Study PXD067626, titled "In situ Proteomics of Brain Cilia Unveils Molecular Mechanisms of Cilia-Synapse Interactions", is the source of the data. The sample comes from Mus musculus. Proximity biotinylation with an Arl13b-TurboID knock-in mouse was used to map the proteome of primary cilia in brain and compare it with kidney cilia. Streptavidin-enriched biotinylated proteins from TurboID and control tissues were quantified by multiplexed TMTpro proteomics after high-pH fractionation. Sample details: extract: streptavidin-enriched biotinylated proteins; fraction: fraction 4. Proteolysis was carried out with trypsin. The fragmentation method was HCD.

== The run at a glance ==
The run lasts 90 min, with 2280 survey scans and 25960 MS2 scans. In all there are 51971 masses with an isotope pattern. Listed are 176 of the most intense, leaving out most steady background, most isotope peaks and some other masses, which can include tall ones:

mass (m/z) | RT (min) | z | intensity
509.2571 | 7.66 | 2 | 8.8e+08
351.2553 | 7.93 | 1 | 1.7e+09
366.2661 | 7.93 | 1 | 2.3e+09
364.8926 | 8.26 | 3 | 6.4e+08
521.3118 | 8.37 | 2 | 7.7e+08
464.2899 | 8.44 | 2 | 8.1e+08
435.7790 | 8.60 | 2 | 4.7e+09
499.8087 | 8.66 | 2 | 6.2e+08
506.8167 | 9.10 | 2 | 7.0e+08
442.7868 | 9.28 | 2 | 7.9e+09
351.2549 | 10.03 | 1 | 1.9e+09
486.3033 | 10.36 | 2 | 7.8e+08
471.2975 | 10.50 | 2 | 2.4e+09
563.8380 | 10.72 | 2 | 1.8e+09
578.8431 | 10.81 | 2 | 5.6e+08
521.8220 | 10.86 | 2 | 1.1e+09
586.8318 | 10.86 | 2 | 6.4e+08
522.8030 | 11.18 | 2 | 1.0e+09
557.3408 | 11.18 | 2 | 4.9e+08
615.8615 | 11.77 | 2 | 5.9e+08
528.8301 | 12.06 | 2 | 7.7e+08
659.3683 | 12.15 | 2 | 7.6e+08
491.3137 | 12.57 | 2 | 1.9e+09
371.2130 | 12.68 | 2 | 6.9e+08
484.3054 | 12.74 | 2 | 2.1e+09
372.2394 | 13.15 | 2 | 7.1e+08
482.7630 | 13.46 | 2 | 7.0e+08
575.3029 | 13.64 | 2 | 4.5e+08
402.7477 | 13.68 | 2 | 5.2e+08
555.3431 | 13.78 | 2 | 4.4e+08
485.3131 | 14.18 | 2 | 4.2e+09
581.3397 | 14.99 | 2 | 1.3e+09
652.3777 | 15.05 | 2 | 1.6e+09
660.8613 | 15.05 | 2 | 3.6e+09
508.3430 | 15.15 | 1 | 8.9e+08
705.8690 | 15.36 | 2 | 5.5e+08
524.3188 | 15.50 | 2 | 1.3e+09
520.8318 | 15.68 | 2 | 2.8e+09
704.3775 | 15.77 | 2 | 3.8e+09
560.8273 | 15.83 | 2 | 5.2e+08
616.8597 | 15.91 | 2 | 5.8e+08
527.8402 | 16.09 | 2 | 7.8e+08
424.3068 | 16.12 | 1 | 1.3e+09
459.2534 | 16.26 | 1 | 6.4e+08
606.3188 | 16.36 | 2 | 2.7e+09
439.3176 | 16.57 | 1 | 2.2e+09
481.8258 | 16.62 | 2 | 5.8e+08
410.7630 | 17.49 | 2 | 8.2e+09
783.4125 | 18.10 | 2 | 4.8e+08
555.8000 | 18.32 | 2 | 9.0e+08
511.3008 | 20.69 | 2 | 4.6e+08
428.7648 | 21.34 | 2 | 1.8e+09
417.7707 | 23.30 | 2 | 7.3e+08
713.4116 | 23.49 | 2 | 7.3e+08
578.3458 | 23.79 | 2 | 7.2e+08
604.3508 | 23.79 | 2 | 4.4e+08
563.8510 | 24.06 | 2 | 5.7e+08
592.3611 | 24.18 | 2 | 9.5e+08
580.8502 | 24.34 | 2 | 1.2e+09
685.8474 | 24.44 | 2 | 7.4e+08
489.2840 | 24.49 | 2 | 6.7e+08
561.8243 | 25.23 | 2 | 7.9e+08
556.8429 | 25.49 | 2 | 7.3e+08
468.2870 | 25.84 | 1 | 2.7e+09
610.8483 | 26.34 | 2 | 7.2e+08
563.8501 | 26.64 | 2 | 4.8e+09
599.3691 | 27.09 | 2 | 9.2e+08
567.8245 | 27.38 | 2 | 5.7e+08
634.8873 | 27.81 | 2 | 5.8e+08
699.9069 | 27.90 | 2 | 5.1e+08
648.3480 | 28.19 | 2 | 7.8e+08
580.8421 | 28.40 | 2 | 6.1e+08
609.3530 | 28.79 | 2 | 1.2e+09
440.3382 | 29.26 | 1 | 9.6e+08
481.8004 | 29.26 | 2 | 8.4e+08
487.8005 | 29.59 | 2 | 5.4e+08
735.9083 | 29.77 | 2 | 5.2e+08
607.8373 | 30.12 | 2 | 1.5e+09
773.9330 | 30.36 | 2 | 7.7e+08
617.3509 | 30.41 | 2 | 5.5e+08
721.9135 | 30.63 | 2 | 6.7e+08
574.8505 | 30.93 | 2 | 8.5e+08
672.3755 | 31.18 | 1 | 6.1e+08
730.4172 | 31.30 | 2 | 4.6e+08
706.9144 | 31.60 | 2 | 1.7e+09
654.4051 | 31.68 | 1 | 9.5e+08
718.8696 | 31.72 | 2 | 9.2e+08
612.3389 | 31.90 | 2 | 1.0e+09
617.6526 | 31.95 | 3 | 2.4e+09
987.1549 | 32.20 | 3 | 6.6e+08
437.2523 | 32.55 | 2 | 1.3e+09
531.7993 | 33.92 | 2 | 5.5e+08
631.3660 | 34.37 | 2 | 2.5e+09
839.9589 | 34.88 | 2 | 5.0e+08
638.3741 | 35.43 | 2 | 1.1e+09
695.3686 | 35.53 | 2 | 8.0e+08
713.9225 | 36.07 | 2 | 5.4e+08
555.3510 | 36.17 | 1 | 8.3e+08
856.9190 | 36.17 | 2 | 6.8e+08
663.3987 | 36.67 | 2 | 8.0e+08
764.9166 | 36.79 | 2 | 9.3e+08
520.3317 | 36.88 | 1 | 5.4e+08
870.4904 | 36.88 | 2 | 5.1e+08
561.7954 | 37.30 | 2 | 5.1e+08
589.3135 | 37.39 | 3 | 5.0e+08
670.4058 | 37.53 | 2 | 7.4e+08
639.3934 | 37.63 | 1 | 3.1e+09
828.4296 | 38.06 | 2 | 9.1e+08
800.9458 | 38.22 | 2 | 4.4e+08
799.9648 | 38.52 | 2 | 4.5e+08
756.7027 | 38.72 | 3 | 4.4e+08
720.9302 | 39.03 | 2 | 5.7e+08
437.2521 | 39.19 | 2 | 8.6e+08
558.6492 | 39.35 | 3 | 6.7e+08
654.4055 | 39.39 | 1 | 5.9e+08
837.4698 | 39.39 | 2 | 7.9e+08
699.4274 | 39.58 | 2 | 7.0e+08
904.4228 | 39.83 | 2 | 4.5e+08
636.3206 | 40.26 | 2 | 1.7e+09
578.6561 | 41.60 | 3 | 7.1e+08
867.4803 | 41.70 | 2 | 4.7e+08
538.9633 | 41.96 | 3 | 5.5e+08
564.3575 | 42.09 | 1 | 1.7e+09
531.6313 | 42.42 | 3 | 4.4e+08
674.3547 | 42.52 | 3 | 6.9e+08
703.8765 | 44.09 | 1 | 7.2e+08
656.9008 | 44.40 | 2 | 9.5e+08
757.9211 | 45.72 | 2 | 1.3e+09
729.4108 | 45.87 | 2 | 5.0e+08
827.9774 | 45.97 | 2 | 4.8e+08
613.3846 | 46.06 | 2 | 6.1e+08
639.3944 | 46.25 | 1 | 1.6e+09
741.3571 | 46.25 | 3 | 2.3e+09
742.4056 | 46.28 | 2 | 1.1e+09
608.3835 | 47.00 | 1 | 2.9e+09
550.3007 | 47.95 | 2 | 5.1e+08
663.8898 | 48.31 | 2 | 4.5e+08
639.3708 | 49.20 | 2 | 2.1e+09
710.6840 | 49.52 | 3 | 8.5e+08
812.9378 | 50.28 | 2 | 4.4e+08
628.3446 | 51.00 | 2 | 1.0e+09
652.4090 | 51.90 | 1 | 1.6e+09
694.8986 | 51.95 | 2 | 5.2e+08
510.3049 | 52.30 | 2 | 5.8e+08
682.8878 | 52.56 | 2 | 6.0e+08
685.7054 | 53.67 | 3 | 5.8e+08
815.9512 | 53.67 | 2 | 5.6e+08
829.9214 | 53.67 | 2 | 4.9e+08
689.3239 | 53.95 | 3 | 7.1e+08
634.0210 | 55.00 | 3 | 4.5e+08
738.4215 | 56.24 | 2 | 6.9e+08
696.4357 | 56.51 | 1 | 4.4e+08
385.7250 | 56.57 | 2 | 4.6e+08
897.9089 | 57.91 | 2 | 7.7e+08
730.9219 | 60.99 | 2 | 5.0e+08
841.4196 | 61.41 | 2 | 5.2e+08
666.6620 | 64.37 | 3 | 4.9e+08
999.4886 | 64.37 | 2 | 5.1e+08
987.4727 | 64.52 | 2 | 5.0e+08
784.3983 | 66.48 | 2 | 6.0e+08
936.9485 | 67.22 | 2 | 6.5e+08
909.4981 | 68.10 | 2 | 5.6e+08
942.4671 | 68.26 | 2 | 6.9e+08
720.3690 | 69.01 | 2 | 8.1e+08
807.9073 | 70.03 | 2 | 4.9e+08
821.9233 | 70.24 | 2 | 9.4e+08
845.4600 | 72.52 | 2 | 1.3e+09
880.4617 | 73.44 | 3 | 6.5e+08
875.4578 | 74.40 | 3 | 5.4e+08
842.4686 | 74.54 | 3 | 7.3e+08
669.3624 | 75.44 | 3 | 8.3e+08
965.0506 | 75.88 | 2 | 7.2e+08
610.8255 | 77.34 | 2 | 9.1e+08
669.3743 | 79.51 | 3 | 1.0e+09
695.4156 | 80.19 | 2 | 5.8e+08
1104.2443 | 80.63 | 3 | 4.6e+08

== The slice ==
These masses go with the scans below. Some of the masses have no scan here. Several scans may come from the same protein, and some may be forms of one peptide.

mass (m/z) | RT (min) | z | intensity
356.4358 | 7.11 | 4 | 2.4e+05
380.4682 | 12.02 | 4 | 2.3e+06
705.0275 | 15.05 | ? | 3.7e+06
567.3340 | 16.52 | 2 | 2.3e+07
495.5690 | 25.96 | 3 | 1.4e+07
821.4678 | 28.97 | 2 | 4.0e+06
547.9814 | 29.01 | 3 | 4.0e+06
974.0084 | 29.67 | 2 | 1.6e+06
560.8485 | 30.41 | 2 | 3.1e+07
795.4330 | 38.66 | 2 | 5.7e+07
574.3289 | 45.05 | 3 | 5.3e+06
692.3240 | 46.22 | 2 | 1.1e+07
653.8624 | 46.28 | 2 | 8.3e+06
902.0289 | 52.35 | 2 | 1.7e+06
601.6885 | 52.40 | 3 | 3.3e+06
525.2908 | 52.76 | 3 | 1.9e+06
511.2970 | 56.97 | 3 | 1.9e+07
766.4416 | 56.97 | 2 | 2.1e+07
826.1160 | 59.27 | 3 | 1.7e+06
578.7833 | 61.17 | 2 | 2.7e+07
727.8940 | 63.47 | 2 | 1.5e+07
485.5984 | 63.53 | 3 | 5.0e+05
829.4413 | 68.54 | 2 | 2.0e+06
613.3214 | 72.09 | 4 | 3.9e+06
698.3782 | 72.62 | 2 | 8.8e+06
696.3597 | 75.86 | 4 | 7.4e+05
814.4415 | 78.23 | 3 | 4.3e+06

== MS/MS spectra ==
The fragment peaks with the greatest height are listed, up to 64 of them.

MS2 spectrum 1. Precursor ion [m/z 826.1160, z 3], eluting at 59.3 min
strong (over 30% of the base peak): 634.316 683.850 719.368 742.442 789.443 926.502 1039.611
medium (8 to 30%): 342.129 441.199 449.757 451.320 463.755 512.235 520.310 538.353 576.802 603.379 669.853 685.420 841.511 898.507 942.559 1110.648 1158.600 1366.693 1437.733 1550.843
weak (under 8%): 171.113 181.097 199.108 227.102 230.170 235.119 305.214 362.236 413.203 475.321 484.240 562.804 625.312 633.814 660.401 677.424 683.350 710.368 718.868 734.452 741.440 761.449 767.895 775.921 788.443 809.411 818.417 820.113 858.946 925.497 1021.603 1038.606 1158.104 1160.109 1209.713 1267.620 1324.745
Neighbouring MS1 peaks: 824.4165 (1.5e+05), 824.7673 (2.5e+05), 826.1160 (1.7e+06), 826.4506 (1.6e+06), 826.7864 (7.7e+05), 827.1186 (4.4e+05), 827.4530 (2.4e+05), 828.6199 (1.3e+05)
Fragment matches: 171.113 internal VA, 181.097 internal PT-H2O, 199.108 internal PT, 227.102 internal PE, 235.119 internal HP, 305.214 intact tag, 342.129 internal PED, 362.236 b1, 441.199 internal PEDV, 451.320 y1, 463.755 b6 2+, 475.321 b2, 512.235 internal PEDVA, 520.310 y7 2+, 538.353 y2, 576.802 b8 2+, 603.379 b3, 625.312 b9-H2O 2+, 634.316 b9 2+, 660.401 b4, 683.850 b10 2+, 685.420 y3, 710.368 b11-H2O 2+, 719.368 b11 2+, 742.442 y4, 761.449 a5, 767.895 b12 2+, 775.921 y12 2+, 789.443 b5, 809.411 b13-H2O 2+, 818.417 b13 2+, 820.113 precursor-H2O 3+, 841.511 y5, 858.946 b14-H2O 2+, 898.507 a6, 926.502 b6, 942.559 y6, 1021.603 y7-H2O, 1039.611 y7, 1110.648 y8, 1209.713 y9, 1267.620 b9, 1324.745 y10, 1366.693 b10, 1437.733 b11, 1550.843 y12
Best match: (tmtpro)-GIQGEHPEDVAPTVGFSK(tmtpro)
Probability: 99%
Source protein: ADP-ribosylation factor-like protein 13B (Arl13b, Q640N2)

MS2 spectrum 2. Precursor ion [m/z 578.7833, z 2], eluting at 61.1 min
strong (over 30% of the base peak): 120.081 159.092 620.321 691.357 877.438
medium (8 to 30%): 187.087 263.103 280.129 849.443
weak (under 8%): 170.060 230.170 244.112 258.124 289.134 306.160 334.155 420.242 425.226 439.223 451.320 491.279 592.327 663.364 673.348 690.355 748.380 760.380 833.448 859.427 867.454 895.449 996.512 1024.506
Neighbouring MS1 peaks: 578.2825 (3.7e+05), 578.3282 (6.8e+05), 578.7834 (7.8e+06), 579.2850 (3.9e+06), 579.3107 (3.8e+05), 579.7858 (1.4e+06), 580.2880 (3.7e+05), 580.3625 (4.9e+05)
Fragment matches: 120.081 immonium F, 159.092 immonium W, 258.124 internal AW, 263.103 y2-NH3, 280.129 y2, 306.160 internal WF-CO, 334.155 internal WF, 420.242 b1, 491.279 b2, 592.327 a3, 620.321 b3, 663.364 a4, 673.348 b4-H2O, 691.357 b4, 849.443 a5, 859.427 b5-H2O, 877.438 b5, 996.512 a6, 1024.506 b6
Best match: (tmtpro)-DAEAWFN
Probability: 99%
Source protein: Keratin, type I cytoskeletal 10 (KRT10, P13645, Homo sapiens) (or a close relative), a common contaminant

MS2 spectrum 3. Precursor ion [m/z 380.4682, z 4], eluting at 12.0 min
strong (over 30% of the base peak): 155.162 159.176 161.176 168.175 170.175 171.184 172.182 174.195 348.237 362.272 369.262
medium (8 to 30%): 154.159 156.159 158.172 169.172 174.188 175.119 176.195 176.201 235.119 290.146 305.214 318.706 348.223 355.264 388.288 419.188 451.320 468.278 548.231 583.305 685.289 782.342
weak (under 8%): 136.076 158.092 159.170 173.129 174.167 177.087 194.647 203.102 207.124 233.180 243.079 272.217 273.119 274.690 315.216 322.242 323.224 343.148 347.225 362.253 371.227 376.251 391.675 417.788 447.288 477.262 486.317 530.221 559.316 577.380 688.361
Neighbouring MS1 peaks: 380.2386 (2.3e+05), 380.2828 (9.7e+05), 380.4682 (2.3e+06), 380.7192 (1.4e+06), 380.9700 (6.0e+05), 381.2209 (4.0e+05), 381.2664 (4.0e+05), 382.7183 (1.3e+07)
Fragment matches: 158.092 y1-NH3, 175.119 y1, 273.119 y2-NH3, 290.146 y2, 305.214 intact tag, 343.148 y5 2+, 369.262 b1 2+, 391.675 y6 2+, 417.788 b2 2+, 419.188 y3, 486.317 b3 2+, 530.221 y4-H2O, 548.231 y4, 685.289 y5, 782.342 y6
Best match: (tmtpro)-K(tmtpro)PHEEDR
Probability: 99%
Source protein: Intersectin-1 (Itsn1, Q9Z0R4)

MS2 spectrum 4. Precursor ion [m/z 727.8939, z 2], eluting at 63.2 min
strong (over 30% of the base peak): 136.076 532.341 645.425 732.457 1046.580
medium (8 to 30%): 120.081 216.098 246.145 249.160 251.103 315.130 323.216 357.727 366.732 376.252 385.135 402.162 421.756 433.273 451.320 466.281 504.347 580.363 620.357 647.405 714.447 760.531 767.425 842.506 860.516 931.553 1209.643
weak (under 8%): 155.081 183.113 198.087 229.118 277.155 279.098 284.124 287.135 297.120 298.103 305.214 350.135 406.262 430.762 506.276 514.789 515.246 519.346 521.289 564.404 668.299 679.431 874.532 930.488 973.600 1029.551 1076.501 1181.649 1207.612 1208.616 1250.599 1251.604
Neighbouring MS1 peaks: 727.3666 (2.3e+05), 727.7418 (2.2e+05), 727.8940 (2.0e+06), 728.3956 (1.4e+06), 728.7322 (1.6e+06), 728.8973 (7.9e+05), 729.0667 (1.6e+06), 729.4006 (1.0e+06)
Fragment matches: 136.076 immonium Y, 198.087 internal SQ-H2O, 216.098 internal SQ, 229.118 y2-NH3, 246.145 y2, 249.160 internal YL-CO, 251.103 internal DY-CO, 277.155 internal YL, 279.098 internal DY, 287.135 internal SQA, 305.214 intact tag, 315.130 internal QAD, 350.135 internal ADY, 376.252 b1, 402.162 internal SQAD, 433.273 b2, 504.347 a3, 532.341 b3, 645.425 b4, 714.447 b5-H2O, 732.457 b5, 842.506 b6-H2O, 860.516 b6, 931.553 b7, 1029.551 b8-NH3, 1046.580 b8, 1181.649 a9, 1209.643 b9
Best match: (tmtpro)-AGVLSQADYLN
Probability: 99%
Source protein: V-type proton ATPase subunit d 1 (Atp6v0d1, P51863)

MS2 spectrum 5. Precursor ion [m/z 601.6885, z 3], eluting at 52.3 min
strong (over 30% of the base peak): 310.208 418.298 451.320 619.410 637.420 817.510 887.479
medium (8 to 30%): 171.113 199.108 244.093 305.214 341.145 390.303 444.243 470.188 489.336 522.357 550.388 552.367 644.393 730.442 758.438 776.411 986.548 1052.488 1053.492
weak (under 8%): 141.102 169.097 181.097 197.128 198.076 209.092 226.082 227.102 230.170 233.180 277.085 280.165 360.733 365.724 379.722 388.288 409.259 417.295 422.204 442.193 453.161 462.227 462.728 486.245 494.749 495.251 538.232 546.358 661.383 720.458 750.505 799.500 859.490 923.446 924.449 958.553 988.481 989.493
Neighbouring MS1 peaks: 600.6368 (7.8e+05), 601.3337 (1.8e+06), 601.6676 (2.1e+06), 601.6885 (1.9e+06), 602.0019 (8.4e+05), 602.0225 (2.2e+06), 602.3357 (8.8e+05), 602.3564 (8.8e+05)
Fragment matches: 141.102 internal PA-CO, 169.097 internal PA, 171.113 internal PT-CO, 181.097 internal PT-H2O, 197.128 internal VP, 199.108 internal PT, 209.092 internal PE-H2O, 226.082 internal EN-H2O, 227.102 internal PE, 244.093 internal EN, 305.214 intact tag, 310.208 y3 2+, 341.145 internal PEN, 360.733 y4 2+, 390.303 a1, 409.259 y5 2+, 418.298 b1, 451.320 y1, 470.188 internal PENE, 522.357 y2, 619.410 y3, 644.393 b3, 720.458 y4, 730.442 a4, 758.438 b4, 799.500 y5-H2O, 817.510 y5, 859.490 a5, 887.479 b5, 958.553 a6, 986.548 b6
Best match: (tmtpro)-IPENEVPTPAK(tmtpro)
Probability: 99%
Source protein: Intersectin-1 (Itsn1, Q9Z0R4)

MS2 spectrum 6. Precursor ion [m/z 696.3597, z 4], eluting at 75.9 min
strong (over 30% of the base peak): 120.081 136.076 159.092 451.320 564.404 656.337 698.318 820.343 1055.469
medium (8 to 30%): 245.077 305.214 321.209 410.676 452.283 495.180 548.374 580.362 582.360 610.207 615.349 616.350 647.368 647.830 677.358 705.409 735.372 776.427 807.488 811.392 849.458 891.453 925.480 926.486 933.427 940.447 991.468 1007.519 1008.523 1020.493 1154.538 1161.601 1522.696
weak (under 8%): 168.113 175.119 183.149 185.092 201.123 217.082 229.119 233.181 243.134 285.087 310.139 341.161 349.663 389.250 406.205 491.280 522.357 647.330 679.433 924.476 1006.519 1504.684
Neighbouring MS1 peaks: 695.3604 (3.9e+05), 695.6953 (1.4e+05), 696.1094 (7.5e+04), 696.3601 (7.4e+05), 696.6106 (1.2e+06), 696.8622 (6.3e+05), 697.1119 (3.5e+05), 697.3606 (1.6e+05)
Fragment matches: 159.092 immonium W, 305.214 intact tag, 341.161 internal PGW, 451.320 y1, 491.280 b2, 564.404 y2, 677.358 b3, 776.427 b4, 807.488 y5, 891.453 b5, 1020.493 b6, 1504.684 b11-H2O, 1522.696 b11
Best match: (tmtpro)-GEWVDESQTGEPGWLGGELK(tmtpro)
Probability: 90%
Source protein: a variant or close relative of Intersectin-1 (Itsn1, Q9Z0R4)

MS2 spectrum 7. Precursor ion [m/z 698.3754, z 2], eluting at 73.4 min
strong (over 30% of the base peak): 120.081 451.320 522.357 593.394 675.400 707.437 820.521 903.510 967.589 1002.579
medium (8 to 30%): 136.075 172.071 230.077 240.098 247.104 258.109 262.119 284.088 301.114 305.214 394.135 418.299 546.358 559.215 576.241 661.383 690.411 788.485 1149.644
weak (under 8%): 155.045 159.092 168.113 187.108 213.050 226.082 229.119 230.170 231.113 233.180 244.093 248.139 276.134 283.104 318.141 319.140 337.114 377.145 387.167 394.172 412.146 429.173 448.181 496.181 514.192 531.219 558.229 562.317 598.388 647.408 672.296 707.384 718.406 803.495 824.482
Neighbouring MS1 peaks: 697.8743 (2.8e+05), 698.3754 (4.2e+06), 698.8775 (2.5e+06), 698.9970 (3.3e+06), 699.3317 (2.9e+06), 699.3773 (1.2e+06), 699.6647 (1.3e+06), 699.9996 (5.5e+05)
Fragment matches: 120.081 immonium F, 230.077 y2-NH3, 247.104 y2, 305.214 intact tag, 377.145 y3-NH3, 394.172 y3, 418.299 b1, 546.358 b2, 647.408 a3, 675.400 b3, 788.485 b4, 903.510 b5, 1002.579 b6, 1149.644 b7
Best match: (tmtpro)-LQEIDVFNN
Probability: 99%
Source protein: Intersectin-1 (Itsn1, Q9Z0R4)

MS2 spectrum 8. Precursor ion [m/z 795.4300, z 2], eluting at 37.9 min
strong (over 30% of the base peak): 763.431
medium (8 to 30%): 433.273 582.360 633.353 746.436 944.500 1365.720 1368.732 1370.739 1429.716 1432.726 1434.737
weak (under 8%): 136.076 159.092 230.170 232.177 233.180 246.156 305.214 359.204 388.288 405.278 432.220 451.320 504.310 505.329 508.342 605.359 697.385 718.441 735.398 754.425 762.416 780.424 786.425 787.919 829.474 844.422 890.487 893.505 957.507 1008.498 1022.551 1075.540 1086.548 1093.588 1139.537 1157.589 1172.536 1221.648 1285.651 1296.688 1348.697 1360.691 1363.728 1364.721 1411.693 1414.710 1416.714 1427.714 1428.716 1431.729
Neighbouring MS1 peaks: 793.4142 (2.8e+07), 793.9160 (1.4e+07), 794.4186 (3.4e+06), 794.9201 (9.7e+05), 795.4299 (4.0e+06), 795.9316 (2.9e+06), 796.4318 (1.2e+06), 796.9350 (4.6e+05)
Fragment matches: 305.214 intact tag, 405.278 a1, 433.273 b1, 451.320 y1, 504.310 b2, 582.360 y2, 605.359 a3, 633.353 b3, 697.385 y3, 718.441 a4, 746.436 b4, 763.431 precursor-CH4SO 2+, 780.424 y4-CH4SO, 786.425 precursor-H2O 2+, 829.474 b5-CH4SO, 844.422 y4, 893.505 y5-CH4SO, 944.500 b6-CH4SO, 957.507 y5, 1008.498 b6, 1022.551 y6-CH4SO, 1075.540 b7-CH4SO, 1086.548 y6, 1093.588 y7-CH4SO, 1139.537 b7, 1157.589 y7
Best match: (tmtpro)-QAEIM(ox)DMK(tmtpro)
Probability: 99%
Source protein: Charged multivesicular body protein 2a (Chmp2a, Q9DB34)

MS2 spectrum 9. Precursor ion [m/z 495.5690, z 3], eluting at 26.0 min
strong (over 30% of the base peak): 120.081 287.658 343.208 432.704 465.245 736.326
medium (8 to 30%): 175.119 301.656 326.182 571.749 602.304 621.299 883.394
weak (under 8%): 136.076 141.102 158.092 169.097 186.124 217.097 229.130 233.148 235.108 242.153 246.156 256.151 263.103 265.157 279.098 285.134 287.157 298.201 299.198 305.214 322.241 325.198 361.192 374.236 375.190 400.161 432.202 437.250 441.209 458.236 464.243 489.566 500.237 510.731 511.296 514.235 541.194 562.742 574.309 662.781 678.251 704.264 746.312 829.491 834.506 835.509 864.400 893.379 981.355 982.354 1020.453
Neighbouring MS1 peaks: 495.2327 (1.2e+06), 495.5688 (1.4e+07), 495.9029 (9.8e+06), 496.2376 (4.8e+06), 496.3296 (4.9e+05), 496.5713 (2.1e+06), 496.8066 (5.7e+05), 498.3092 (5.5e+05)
Fragment matches: 120.081 immonium F, 136.076 immonium Y, 141.102 internal PA-CO, 158.092 y1-NH3, 169.097 internal PA, 175.119 y1, 229.130 y2-NH3, 235.108 internal FD-CO, 246.156 y2, 263.103 internal FD, 279.098 internal DY, 285.134 internal HF, 301.656 b2 2+, 305.214 intact tag, 325.198 y3-H2O, 326.182 y3-NH3, 343.208 y3, 375.190 b3 2+, 400.161 internal HFD, 432.704 b4 2+, 437.250 a1, 441.209 y4-NH3, 458.236 y4, 465.245 b1, 489.566 precursor-H2O 3+, 510.731 y8 2+, 514.235 b5 2+, 541.194 internal FDYD, 562.742 b6-H2O 2+, 571.749 b6 2+, 574.309 a2, 602.304 b2, 621.299 y5, 736.326 y6, 864.400 b4, 883.394 y7, 1020.453 y8
Best match: (tmtpro)-C(cam)HFDYDPAR
Probability: 99%
Source protein: MAGUK p55 subfamily member 2 (Mpp2, Q9WV34)

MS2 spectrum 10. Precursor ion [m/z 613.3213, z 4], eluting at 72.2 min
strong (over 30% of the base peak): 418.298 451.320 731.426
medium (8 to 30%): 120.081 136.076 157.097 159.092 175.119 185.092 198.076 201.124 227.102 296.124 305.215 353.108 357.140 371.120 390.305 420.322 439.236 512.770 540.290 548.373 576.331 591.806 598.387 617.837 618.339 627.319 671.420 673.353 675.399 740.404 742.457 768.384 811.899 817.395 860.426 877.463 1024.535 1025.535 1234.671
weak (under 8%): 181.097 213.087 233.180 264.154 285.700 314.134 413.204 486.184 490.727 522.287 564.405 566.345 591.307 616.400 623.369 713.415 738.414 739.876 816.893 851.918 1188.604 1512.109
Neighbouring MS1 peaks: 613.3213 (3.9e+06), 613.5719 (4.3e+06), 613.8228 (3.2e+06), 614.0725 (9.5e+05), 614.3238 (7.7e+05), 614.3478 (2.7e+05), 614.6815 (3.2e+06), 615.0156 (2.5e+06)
Fragment matches: 120.081 immonium F, 157.097 internal PS-CO, 175.119 y1, 185.092 internal PS, 201.124 internal IS, 213.087 internal DP, 227.102 internal EP, 296.124 internal PTD-H2O, 305.215 intact tag, 314.134 internal PTD, 357.140 internal DPSG, 390.305 a1, 418.298 b1, 439.236 y7 2+, 486.184 internal PSGDE, 512.770 y8 2+, 540.290 y4, 598.387 b3-H2O, 616.400 b3, 617.837 y10 2+, 618.339 y10 2+ isotope, 627.319 y5, 673.353 y11-H2O 2+, 713.415 b4-H2O, 731.426 b4, 739.876 y12 2+, 740.404 y6, 768.384 y13 2+, 811.899 y14 2+, 851.918 y15-NH3 2+, 860.426 y15 2+, 877.463 y7, 1024.535 y8, 1025.535 y8 isotope, 1234.671 y10
Best match: (tmtpro)-LPTDPSGDEPIFHISHIDR
Probability: 99%
Source protein: Intersectin-1 (Itsn1, Q9Z0R4)

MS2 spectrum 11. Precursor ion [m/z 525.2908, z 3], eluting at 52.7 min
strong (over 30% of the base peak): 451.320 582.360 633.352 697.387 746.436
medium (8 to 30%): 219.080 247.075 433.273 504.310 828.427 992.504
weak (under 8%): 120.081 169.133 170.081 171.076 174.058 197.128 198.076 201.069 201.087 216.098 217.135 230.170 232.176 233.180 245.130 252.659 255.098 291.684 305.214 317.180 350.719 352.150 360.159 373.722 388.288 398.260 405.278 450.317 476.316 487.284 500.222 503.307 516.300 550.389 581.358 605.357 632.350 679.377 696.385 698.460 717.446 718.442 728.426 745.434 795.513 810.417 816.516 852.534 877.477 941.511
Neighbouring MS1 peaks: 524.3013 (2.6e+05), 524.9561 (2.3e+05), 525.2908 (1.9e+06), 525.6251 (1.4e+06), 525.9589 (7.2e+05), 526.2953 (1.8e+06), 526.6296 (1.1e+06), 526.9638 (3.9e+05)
Relative to scan 8, this peptide measures about 15.99 Da lighter. Recurring here: that scan's b1, b2, b3, b4, y1, y2 and y3. Moved by the same mass: scan 8's b6 to 992.504, y4 to 828.427, y5 to 941.511.
Fragment matches: 201.087 internal AE, 217.135 internal IM-CO, 219.080 internal MD-CO, 245.130 internal IM, 247.075 internal MD, 291.684 y2 2+, 305.214 intact tag, 360.159 internal IMD, 405.278 a1, 433.273 b1, 451.320 y1, 476.316 a2, 487.284 b2-NH3, 504.310 b2, 582.360 y2, 605.357 a3, 633.352 b3, 679.377 y3-H2O, 697.387 y3, 718.442 a4, 728.426 b4-H2O, 746.436 b4, 810.417 y4-H2O, 828.427 y4, 877.477 b5, 941.511 y5, 992.504 b6
Best match: (tmtpro)-QAEIMDMK(tmtpro)
Probability: 99%
Source protein: Charged multivesicular body protein 2a (Chmp2a, Q9DB34)

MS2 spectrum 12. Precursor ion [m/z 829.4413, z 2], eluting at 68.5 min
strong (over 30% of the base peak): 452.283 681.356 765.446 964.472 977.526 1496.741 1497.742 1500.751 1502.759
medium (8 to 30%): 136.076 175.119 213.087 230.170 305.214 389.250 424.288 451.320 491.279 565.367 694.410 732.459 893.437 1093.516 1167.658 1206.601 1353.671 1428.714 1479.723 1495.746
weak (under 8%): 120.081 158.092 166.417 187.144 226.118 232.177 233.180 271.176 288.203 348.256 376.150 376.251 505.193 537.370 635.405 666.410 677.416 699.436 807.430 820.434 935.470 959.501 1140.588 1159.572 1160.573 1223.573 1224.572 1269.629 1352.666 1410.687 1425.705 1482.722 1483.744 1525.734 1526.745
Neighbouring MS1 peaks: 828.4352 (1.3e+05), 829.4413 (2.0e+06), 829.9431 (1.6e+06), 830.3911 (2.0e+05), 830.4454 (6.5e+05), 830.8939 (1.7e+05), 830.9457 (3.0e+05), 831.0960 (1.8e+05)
Fragment matches: 120.081 immonium F, 136.076 immonium Y, 158.092 y1-NH3, 175.119 y1, 213.087 internal PD, 271.176 y2-NH3, 288.203 y2, 305.214 intact tag, 376.150 internal PDY, 389.250 y3, 424.288 a1, 452.283 b1, 505.193 internal PDYE, 537.370 a2, 565.367 b2, 666.410 a3, 681.356 y5, 694.410 b3, 765.446 b4, 820.434 precursor-H2O 2+, 893.437 y7, 964.472 y8, 977.526 b6, 1093.516 y9, 1140.588 b7, 1206.601 y10, 1269.629 b8, 1352.666 b9-H2O
Best match: (tmtpro)-FIEAPDYETLR
Probability: 99%
Source protein: MAGUK p55 subfamily member 2 (Mpp2, Q9WV34)

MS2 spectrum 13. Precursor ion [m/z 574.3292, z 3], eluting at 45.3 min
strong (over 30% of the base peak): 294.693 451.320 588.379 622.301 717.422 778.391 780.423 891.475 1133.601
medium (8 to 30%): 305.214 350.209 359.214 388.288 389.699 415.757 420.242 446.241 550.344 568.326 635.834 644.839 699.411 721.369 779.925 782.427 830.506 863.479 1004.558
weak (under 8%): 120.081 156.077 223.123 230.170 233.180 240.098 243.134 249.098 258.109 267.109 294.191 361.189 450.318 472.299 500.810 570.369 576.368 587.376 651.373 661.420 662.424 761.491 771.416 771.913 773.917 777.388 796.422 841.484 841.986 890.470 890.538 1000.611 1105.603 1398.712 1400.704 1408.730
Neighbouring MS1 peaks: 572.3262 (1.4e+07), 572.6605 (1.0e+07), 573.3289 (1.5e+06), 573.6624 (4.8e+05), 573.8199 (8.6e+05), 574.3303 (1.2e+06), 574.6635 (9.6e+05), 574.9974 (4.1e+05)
Fragment matches: 243.134 internal LE, 249.098 internal EH-H2O, 267.109 internal EH, 294.693 y2 2+, 305.214 intact tag, 350.209 y3-H2O 2+, 359.214 y3 2+, 415.757 y4 2+, 420.242 b1, 451.320 y1, 472.299 y5 2+, 500.810 y6 2+, 550.344 y7 2+, 568.326 precursor-H2O 3+, 570.369 y2-H2O, 588.379 y2, 622.301 b3, 635.834 b9 2+, 651.373 y9 2+, 699.411 y3-H2O, 717.422 y3, 721.369 b4, 778.391 b5, 830.506 y4, 863.479 a6, 891.475 b6, 1000.611 y6, 1004.558 b7, 1105.603 a8, 1133.601 b8
Best match: (tmtpro)-DSDVGLLEHK(tmtpro)
Probability: 99%
Source protein: ADP-ribosylation factor-like protein 13B (Arl13b, Q640N2)

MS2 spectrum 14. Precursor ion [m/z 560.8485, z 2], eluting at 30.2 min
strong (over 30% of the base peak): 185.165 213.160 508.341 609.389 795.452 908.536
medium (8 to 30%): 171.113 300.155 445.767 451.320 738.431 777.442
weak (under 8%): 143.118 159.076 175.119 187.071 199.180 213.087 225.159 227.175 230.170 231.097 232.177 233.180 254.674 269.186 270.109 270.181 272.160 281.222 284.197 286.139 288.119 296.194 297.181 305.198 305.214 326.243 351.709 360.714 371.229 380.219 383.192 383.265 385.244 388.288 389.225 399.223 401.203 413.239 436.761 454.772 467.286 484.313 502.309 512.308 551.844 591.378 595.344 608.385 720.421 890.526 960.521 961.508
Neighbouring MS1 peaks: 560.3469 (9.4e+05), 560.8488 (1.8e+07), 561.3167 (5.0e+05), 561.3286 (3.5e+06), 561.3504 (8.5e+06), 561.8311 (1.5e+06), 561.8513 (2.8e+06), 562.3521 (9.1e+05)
Fragment matches: 143.118 internal LG-CO, 159.076 internal TG, 171.113 internal LG, 185.165 a2, 187.071 internal GE, 199.180 internal LL-CO, 213.087 internal ET-H2O, 213.160 b2, 227.175 internal LL, 231.097 internal ET, 270.109 internal GET-H2O, 284.197 internal LLG, 288.119 internal GET, 300.155 internal LGE, 305.214 intact tag, 326.243 b3, 360.714 y4-H2O 2+, 383.265 b4, 389.225 y5-H2O 2+, 401.203 internal LGET, 413.239 internal LLGE, 445.767 y6-H2O 2+, 451.320 y1, 454.772 y6 2+, 484.313 a5, 502.309 y7-H2O 2+, 508.341 y2, 512.308 b5, 551.844 precursor-H2O 2+, 591.378 y3-H2O, 595.344 b6-H2O, 609.389 y3, 720.421 y4-H2O, 738.431 y4, 777.442 y5-H2O, 795.452 y5, 890.526 y6-H2O, 908.536 y6
Best match: VLLGETGK(tmtpro)
Probability: 99%
Source protein: Small ribosomal subunit protein uS17 (Rps11, P62281)

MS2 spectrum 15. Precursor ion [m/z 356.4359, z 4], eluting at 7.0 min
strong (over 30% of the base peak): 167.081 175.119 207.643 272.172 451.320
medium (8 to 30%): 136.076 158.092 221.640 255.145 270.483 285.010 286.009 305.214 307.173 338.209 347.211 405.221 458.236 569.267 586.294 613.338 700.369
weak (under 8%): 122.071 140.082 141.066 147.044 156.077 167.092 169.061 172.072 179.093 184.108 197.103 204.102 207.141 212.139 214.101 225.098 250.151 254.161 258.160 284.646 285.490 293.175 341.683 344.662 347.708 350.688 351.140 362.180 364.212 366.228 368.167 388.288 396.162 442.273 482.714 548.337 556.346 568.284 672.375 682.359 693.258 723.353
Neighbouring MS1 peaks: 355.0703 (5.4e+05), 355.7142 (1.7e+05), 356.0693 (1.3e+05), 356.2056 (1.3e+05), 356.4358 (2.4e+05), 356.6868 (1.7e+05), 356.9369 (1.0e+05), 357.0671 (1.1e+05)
Fragment matches: 158.092 y1-NH3, 172.072 internal GN, 175.119 y1, 197.103 internal SH-CO, 221.640 b1 2+, 225.098 internal SH, 250.151 b2 2+, 254.161 y2-H2O, 255.145 y2-NH3, 272.172 y2, 284.646 y5-H2O 2+, 305.214 intact tag, 307.173 b3 2+, 341.683 b4-H2O 2+, 350.688 b4 2+, 362.180 y6 2+, 396.162 internal GNSH, 442.273 b1, 458.236 y4, 482.714 y9-NH3 2+, 568.284 y5-H2O, 569.267 y5-NH3, 586.294 y5, 613.338 b3, 672.375 a4, 682.359 b4-H2O, 700.369 b4, 723.353 y6
Best match: (tmtpro)-HGNSHQGEPR
Probability: 99%
Source protein: Keratin, type I cytoskeletal 10 (KRT10, P13645, Homo sapiens) (or a close relative), a common contaminant

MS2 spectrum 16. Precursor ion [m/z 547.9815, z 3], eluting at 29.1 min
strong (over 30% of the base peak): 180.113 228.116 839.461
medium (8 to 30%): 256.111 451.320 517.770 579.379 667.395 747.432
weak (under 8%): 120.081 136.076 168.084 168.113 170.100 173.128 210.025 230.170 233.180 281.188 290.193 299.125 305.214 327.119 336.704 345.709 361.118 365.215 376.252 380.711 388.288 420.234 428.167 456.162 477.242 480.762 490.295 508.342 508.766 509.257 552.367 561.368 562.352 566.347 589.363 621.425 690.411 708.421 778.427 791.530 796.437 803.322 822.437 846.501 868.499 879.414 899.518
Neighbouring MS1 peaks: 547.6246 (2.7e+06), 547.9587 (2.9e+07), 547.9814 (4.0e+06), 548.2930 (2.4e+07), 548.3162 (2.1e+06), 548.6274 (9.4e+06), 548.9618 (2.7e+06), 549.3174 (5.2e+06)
Fragment matches: 305.214 intact tag, 451.320 y1, 490.295 b2, 561.368 a3, 566.347 y2, 589.363 b3, 667.395 y3, 690.411 b4, 747.432 b5, 778.427 y4-H2O, 796.437 y4, 846.501 b6
Best match: (tmtpro)-GQVTGVETDK(tmtpro)
Probability: 99%
Source protein: Pyruvate dehydrogenase phosphatase regulatory subunit, mitochondrial (Pdpr, Q7TSQ8)

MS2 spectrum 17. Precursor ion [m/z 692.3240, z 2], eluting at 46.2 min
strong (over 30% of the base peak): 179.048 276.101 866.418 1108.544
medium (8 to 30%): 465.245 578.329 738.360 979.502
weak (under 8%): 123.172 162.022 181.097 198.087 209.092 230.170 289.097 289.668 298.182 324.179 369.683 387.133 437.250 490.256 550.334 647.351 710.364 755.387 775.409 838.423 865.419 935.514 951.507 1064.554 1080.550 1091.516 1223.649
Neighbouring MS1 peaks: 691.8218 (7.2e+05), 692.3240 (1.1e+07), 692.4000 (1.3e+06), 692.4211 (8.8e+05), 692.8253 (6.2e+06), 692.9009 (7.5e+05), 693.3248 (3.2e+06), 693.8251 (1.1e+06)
Fragment matches: 179.048 y1, 276.101 y2, 289.097 internal C(cam)Q, 387.133 y3-H2O, 437.250 a1, 465.245 b1, 550.334 a2, 578.329 b2, 710.364 a3, 738.360 b3, 838.423 a4, 866.418 b4, 951.507 a5, 979.502 b5, 1080.550 a6, 1091.516 b6-NH3, 1108.544 b6
Best match: (tmtpro)-C(cam)LC(cam)QIEPC(cam)
Probability: 99%
Source protein: ADP-ribosylation factor-like protein 13B (Arl13b, Q640N2)

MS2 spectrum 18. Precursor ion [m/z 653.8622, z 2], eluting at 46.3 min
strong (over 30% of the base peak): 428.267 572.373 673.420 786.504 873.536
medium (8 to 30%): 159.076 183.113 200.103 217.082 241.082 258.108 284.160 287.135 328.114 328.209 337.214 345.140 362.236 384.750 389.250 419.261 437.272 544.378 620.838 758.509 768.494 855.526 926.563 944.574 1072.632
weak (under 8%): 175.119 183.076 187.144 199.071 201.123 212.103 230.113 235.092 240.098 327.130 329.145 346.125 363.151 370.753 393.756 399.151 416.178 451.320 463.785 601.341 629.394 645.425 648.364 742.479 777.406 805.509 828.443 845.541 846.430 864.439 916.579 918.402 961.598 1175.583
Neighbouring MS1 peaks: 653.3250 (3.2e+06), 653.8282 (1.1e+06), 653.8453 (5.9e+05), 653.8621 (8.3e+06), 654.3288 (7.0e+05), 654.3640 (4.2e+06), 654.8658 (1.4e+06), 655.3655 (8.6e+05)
Fragment matches: 159.076 internal SA, 183.113 internal IS-H2O, 200.103 internal AQ, 201.123 internal IS, 217.082 y2-H2O, 230.113 internal QE-CO, 235.092 y2, 240.098 internal QE-H2O, 258.108 internal QE, 287.135 internal SAQ, 329.145 internal AQE, 345.140 y3-H2O, 346.125 y3-NH3, 362.236 b1, 363.151 y3, 416.178 y4-H2O, 544.378 a3, 572.373 b3, 645.425 a4, 673.420 b4, 758.509 a5, 768.494 b5-H2O, 786.504 b5, 845.541 a6, 855.526 b6-H2O, 873.536 b6, 916.579 a7, 926.563 b7-H2O, 944.574 b7, 1072.632 b8
Best match: (tmtpro)-GPLTISAQES
Probability: 99%
Source protein: Intersectin-1 (Itsn1, Q9Z0R4)

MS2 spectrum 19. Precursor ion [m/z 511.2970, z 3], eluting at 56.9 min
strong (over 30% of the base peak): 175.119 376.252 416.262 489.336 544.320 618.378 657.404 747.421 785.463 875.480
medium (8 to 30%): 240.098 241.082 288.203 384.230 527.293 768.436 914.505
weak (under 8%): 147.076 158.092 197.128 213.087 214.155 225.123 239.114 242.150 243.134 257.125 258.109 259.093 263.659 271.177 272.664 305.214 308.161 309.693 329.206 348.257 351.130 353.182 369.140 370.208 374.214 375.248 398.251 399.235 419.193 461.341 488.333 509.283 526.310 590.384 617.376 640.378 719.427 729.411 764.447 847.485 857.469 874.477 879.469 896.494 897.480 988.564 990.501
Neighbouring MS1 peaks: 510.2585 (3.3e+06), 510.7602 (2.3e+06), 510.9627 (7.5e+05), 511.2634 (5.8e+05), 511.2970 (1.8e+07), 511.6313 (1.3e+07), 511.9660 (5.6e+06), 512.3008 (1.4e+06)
Fragment matches: 158.092 y1-NH3, 175.119 y1, 214.155 internal QL-CO, 225.123 internal LE-H2O, 240.098 internal EQ-H2O, 241.082 internal EE-H2O, 242.150 internal QL, 243.134 internal LE, 257.125 internal QQ, 258.109 internal EQ, 259.093 internal EE, 271.177 y2-NH3, 272.664 y4 2+, 288.203 y2, 305.214 intact tag, 329.206 y5 2+, 348.257 a1, 370.208 internal QLQ, 376.252 b1, 398.251 y3-H2O, 399.235 y3-NH3, 416.262 y3, 461.341 a2, 489.336 b2, 526.310 y4-H2O, 527.293 y4-NH3, 544.320 y4, 590.384 a3, 618.378 b3, 640.378 y5-NH3, 657.404 y5, 719.427 a4, 729.411 b4-H2O, 747.421 b4, 768.436 y6-NH3, 785.463 y6, 847.485 a5, 857.469 b5-H2O, 875.480 b5, 896.494 y7-H2O, 897.480 y7-NH3, 914.505 y7, 988.564 b6
Best match: (tmtpro)-ALEEQLQQIR
Probability: 99%
Source protein: Keratin, type I cytoskeletal 10 (KRT10, P13645, Homo sapiens) (or a close relative), a common contaminant

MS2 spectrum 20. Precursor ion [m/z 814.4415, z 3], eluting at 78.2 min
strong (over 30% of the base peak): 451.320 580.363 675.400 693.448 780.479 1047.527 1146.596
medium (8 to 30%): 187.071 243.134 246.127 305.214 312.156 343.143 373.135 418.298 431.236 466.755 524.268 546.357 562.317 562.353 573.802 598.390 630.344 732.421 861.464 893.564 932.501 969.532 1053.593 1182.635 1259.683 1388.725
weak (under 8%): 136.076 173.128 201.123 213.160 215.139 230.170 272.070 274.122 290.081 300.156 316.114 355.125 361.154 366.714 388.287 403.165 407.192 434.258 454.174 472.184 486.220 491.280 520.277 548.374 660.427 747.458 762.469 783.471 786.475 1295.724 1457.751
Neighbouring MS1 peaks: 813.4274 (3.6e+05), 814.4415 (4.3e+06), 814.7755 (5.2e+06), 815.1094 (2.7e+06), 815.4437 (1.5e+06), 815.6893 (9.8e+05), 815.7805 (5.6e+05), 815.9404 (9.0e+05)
Fragment matches: 173.128 internal LS-CO, 187.071 internal GE, 201.123 internal LS, 213.160 internal VI, 215.139 internal IE-CO, 243.134 internal IE, 246.127 internal C(cam)L-CO, 272.070 internal EC(cam)-H2O, 274.122 internal C(cam)L, 290.081 internal EC(cam), 300.156 internal LGE, 305.214 intact tag, 316.114 internal EAD, 343.143 internal C(cam)LS-H2O, 361.154 internal C(cam)LS, 373.135 internal GEAD, 403.165 internal IEC(cam), 434.258 b1, 451.320 y1, 491.280 b2, 562.317 b3, 562.353 y2-H2O, 580.363 y2, 675.400 b4, 693.448 y3, 732.421 b5, 762.469 y4-H2O, 780.479 y4, 861.464 b6, 893.564 y5, 932.501 b7, 1047.527 b8, 1053.593 y6, 1146.596 b9, 1182.635 y7, 1259.683 b10, 1295.724 y8, 1388.725 b11
Best match: (tmtpro)-EGALGEADVIEC(cam)LSLEK(tmtpro)
Probability: 99%
Source protein: ADP-ribosylation factor-like protein 13B (Arl13b, Q640N2)

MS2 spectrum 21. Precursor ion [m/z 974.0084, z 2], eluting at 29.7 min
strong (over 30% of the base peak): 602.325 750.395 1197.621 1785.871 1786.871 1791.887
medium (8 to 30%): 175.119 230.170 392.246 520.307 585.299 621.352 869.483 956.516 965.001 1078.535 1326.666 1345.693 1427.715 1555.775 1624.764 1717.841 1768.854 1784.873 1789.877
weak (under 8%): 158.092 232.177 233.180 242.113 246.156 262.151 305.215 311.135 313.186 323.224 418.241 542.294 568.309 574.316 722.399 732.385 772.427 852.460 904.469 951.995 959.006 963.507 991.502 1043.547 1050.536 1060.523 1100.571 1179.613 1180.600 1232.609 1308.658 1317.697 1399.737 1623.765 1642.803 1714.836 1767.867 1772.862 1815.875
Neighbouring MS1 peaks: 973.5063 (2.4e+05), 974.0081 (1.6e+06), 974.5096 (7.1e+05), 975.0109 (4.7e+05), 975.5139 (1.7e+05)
Fragment matches: 158.092 y1-NH3, 175.119 y1, 242.113 internal PGS, 262.151 y2, 305.215 intact tag, 392.246 b1, 418.241 y4, 520.307 b2, 585.299 y6-NH3, 602.325 y6, 621.352 b3, 722.399 a4, 732.385 b4-H2O, 750.395 b4, 772.427 y8, 852.460 y9-NH3, 869.483 y9, 904.469 b6, 956.516 y10, 963.507 a7, 965.001 precursor-H2O 2+, 991.502 b7, 1043.547 y11, 1050.536 a8, 1060.523 b8-H2O, 1078.535 b8, 1100.571 y12, 1179.613 y13-H2O, 1180.600 y13-NH3, 1197.621 y13, 1232.609 b10, 1308.658 y14-H2O, 1317.697 a11, 1326.666 y14, 1345.693 b11, 1427.715 y15, 1555.775 y16
Best match: (tmtpro)-SQTEPGSSPGIPSGVSR
Probability: 99%
Source protein: 3-phosphoinositide-dependent protein kinase 1 (Pdpk1, Q9Z2A0)

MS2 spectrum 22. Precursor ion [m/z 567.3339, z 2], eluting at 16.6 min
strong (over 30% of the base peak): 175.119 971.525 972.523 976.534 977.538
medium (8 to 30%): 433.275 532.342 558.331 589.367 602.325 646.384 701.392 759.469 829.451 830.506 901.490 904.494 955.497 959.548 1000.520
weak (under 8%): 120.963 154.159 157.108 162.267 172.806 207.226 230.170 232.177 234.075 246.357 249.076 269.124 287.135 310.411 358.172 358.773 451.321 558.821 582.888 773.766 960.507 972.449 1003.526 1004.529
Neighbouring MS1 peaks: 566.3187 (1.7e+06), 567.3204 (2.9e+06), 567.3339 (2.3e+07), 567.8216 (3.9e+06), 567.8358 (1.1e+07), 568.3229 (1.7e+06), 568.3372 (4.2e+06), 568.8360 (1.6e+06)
Fragment matches: 157.108 y1-H2O, 175.119 y1, 287.135 y2-NH3, 358.172 y3-NH3, 433.275 b1, 532.342 b2, 558.331 precursor-H2O 2+, 558.821 precursor-NH3 2+, 589.367 b3, 602.325 y6, 646.384 b4, 701.392 y7, 759.469 b5, 830.506 b6, 959.548 b7
Best match: (tmtpro)-QVGGLAER
Probability: 99%
Source protein: Phospholipid phosphatase-related protein type 3 (Plppr3, Q7TPB0)

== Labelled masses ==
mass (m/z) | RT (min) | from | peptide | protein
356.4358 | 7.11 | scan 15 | (tmtpro)-HGNSHQGEPR | KRT10 of Homo sapiens (or a close relative), a contaminant
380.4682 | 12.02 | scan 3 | (tmtpro)-K(tmtpro)PHEEDR | Itsn1
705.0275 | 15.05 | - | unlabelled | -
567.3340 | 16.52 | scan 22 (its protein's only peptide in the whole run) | (tmtpro)-QVGGLAER | Plppr3 (rests on one peptide)
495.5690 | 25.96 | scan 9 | (tmtpro)-C(cam)HFDYDPAR | Mpp2
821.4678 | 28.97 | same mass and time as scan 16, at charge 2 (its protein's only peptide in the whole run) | (tmtpro)-GQVTGVETDK(tmtpro) | Pdpr (rests on one peptide)
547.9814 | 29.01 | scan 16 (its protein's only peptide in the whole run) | (tmtpro)-GQVTGVETDK(tmtpro) | Pdpr (rests on one peptide)
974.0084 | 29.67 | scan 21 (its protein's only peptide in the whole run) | (tmtpro)-SQTEPGSSPGIPSGVSR | Pdpk1 (rests on one peptide)
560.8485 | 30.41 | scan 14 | VLLGETGK(tmtpro) | Rps11
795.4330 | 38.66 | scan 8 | (tmtpro)-QAEIM(ox)DMK(tmtpro) | Chmp2a
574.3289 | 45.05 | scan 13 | (tmtpro)-DSDVGLLEHK(tmtpro) | Arl13b
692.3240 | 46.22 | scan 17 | (tmtpro)-C(cam)LC(cam)QIEPC(cam) | Arl13b
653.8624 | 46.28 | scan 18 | (tmtpro)-GPLTISAQES | Itsn1
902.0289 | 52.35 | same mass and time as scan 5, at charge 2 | (tmtpro)-IPENEVPTPAK(tmtpro) | Itsn1
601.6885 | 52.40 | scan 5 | (tmtpro)-IPENEVPTPAK(tmtpro) | Itsn1
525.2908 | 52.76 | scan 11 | (tmtpro)-QAEIMDMK(tmtpro) | Chmp2a
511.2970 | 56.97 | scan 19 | (tmtpro)-ALEEQLQQIR | KRT10 of Homo sapiens (or a close relative), a contaminant
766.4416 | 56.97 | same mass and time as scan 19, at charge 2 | (tmtpro)-ALEEQLQQIR | KRT10 of Homo sapiens (or a close relative), a contaminant
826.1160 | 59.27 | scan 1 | (tmtpro)-GIQGEHPEDVAPTVGFSK(tmtpro) | Arl13b
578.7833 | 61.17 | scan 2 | (tmtpro)-DAEAWFN | KRT10 of Homo sapiens (or a close relative), a contaminant
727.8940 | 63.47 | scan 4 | (tmtpro)-AGVLSQADYLN | Atp6v0d1
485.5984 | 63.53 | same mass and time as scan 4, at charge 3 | (tmtpro)-AGVLSQADYLN | Atp6v0d1
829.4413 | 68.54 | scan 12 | (tmtpro)-FIEAPDYETLR | Mpp2
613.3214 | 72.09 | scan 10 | (tmtpro)-LPTDPSGDEPIFHISHIDR | Itsn1
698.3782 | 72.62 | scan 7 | (tmtpro)-LQEIDVFNN | Itsn1
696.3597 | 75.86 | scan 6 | (tmtpro)-GEWVDESQTGEPGWLGGELK(tmtpro) | a variant or close relative of Itsn1
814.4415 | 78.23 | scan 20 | (tmtpro)-EGALGEADVIEC(cam)LSLEK(tmtpro) | Arl13b

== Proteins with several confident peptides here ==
- Scans 1, 13, 17 and 20: 4 peptides of ADP-ribosylation factor-like protein 13B (Arl13b, Q640N2). These scans cover residues 40-57, 135-151, 158-165 and 282-291 of its 427 residues.
- Scans 2, 15 and 19: 3 peptides of Keratin, type I cytoskeletal 10 (KRT10, P13645, Homo sapiens), a common contaminant. These scans cover residues 185-194, 335-341 and 413-422 of its 584 residues.
- Scans 3, 5, 6, 7, 10 and 18: 6 peptides of Intersectin-1 (Itsn1, Q9Z0R4) or of its close relatives.
- Scans 9 and 12: 2 peptides of MAGUK p55 subfamily member 2 (Mpp2, Q9WV34). These scans cover residues 232-240 and 467-477 of its 552 residues.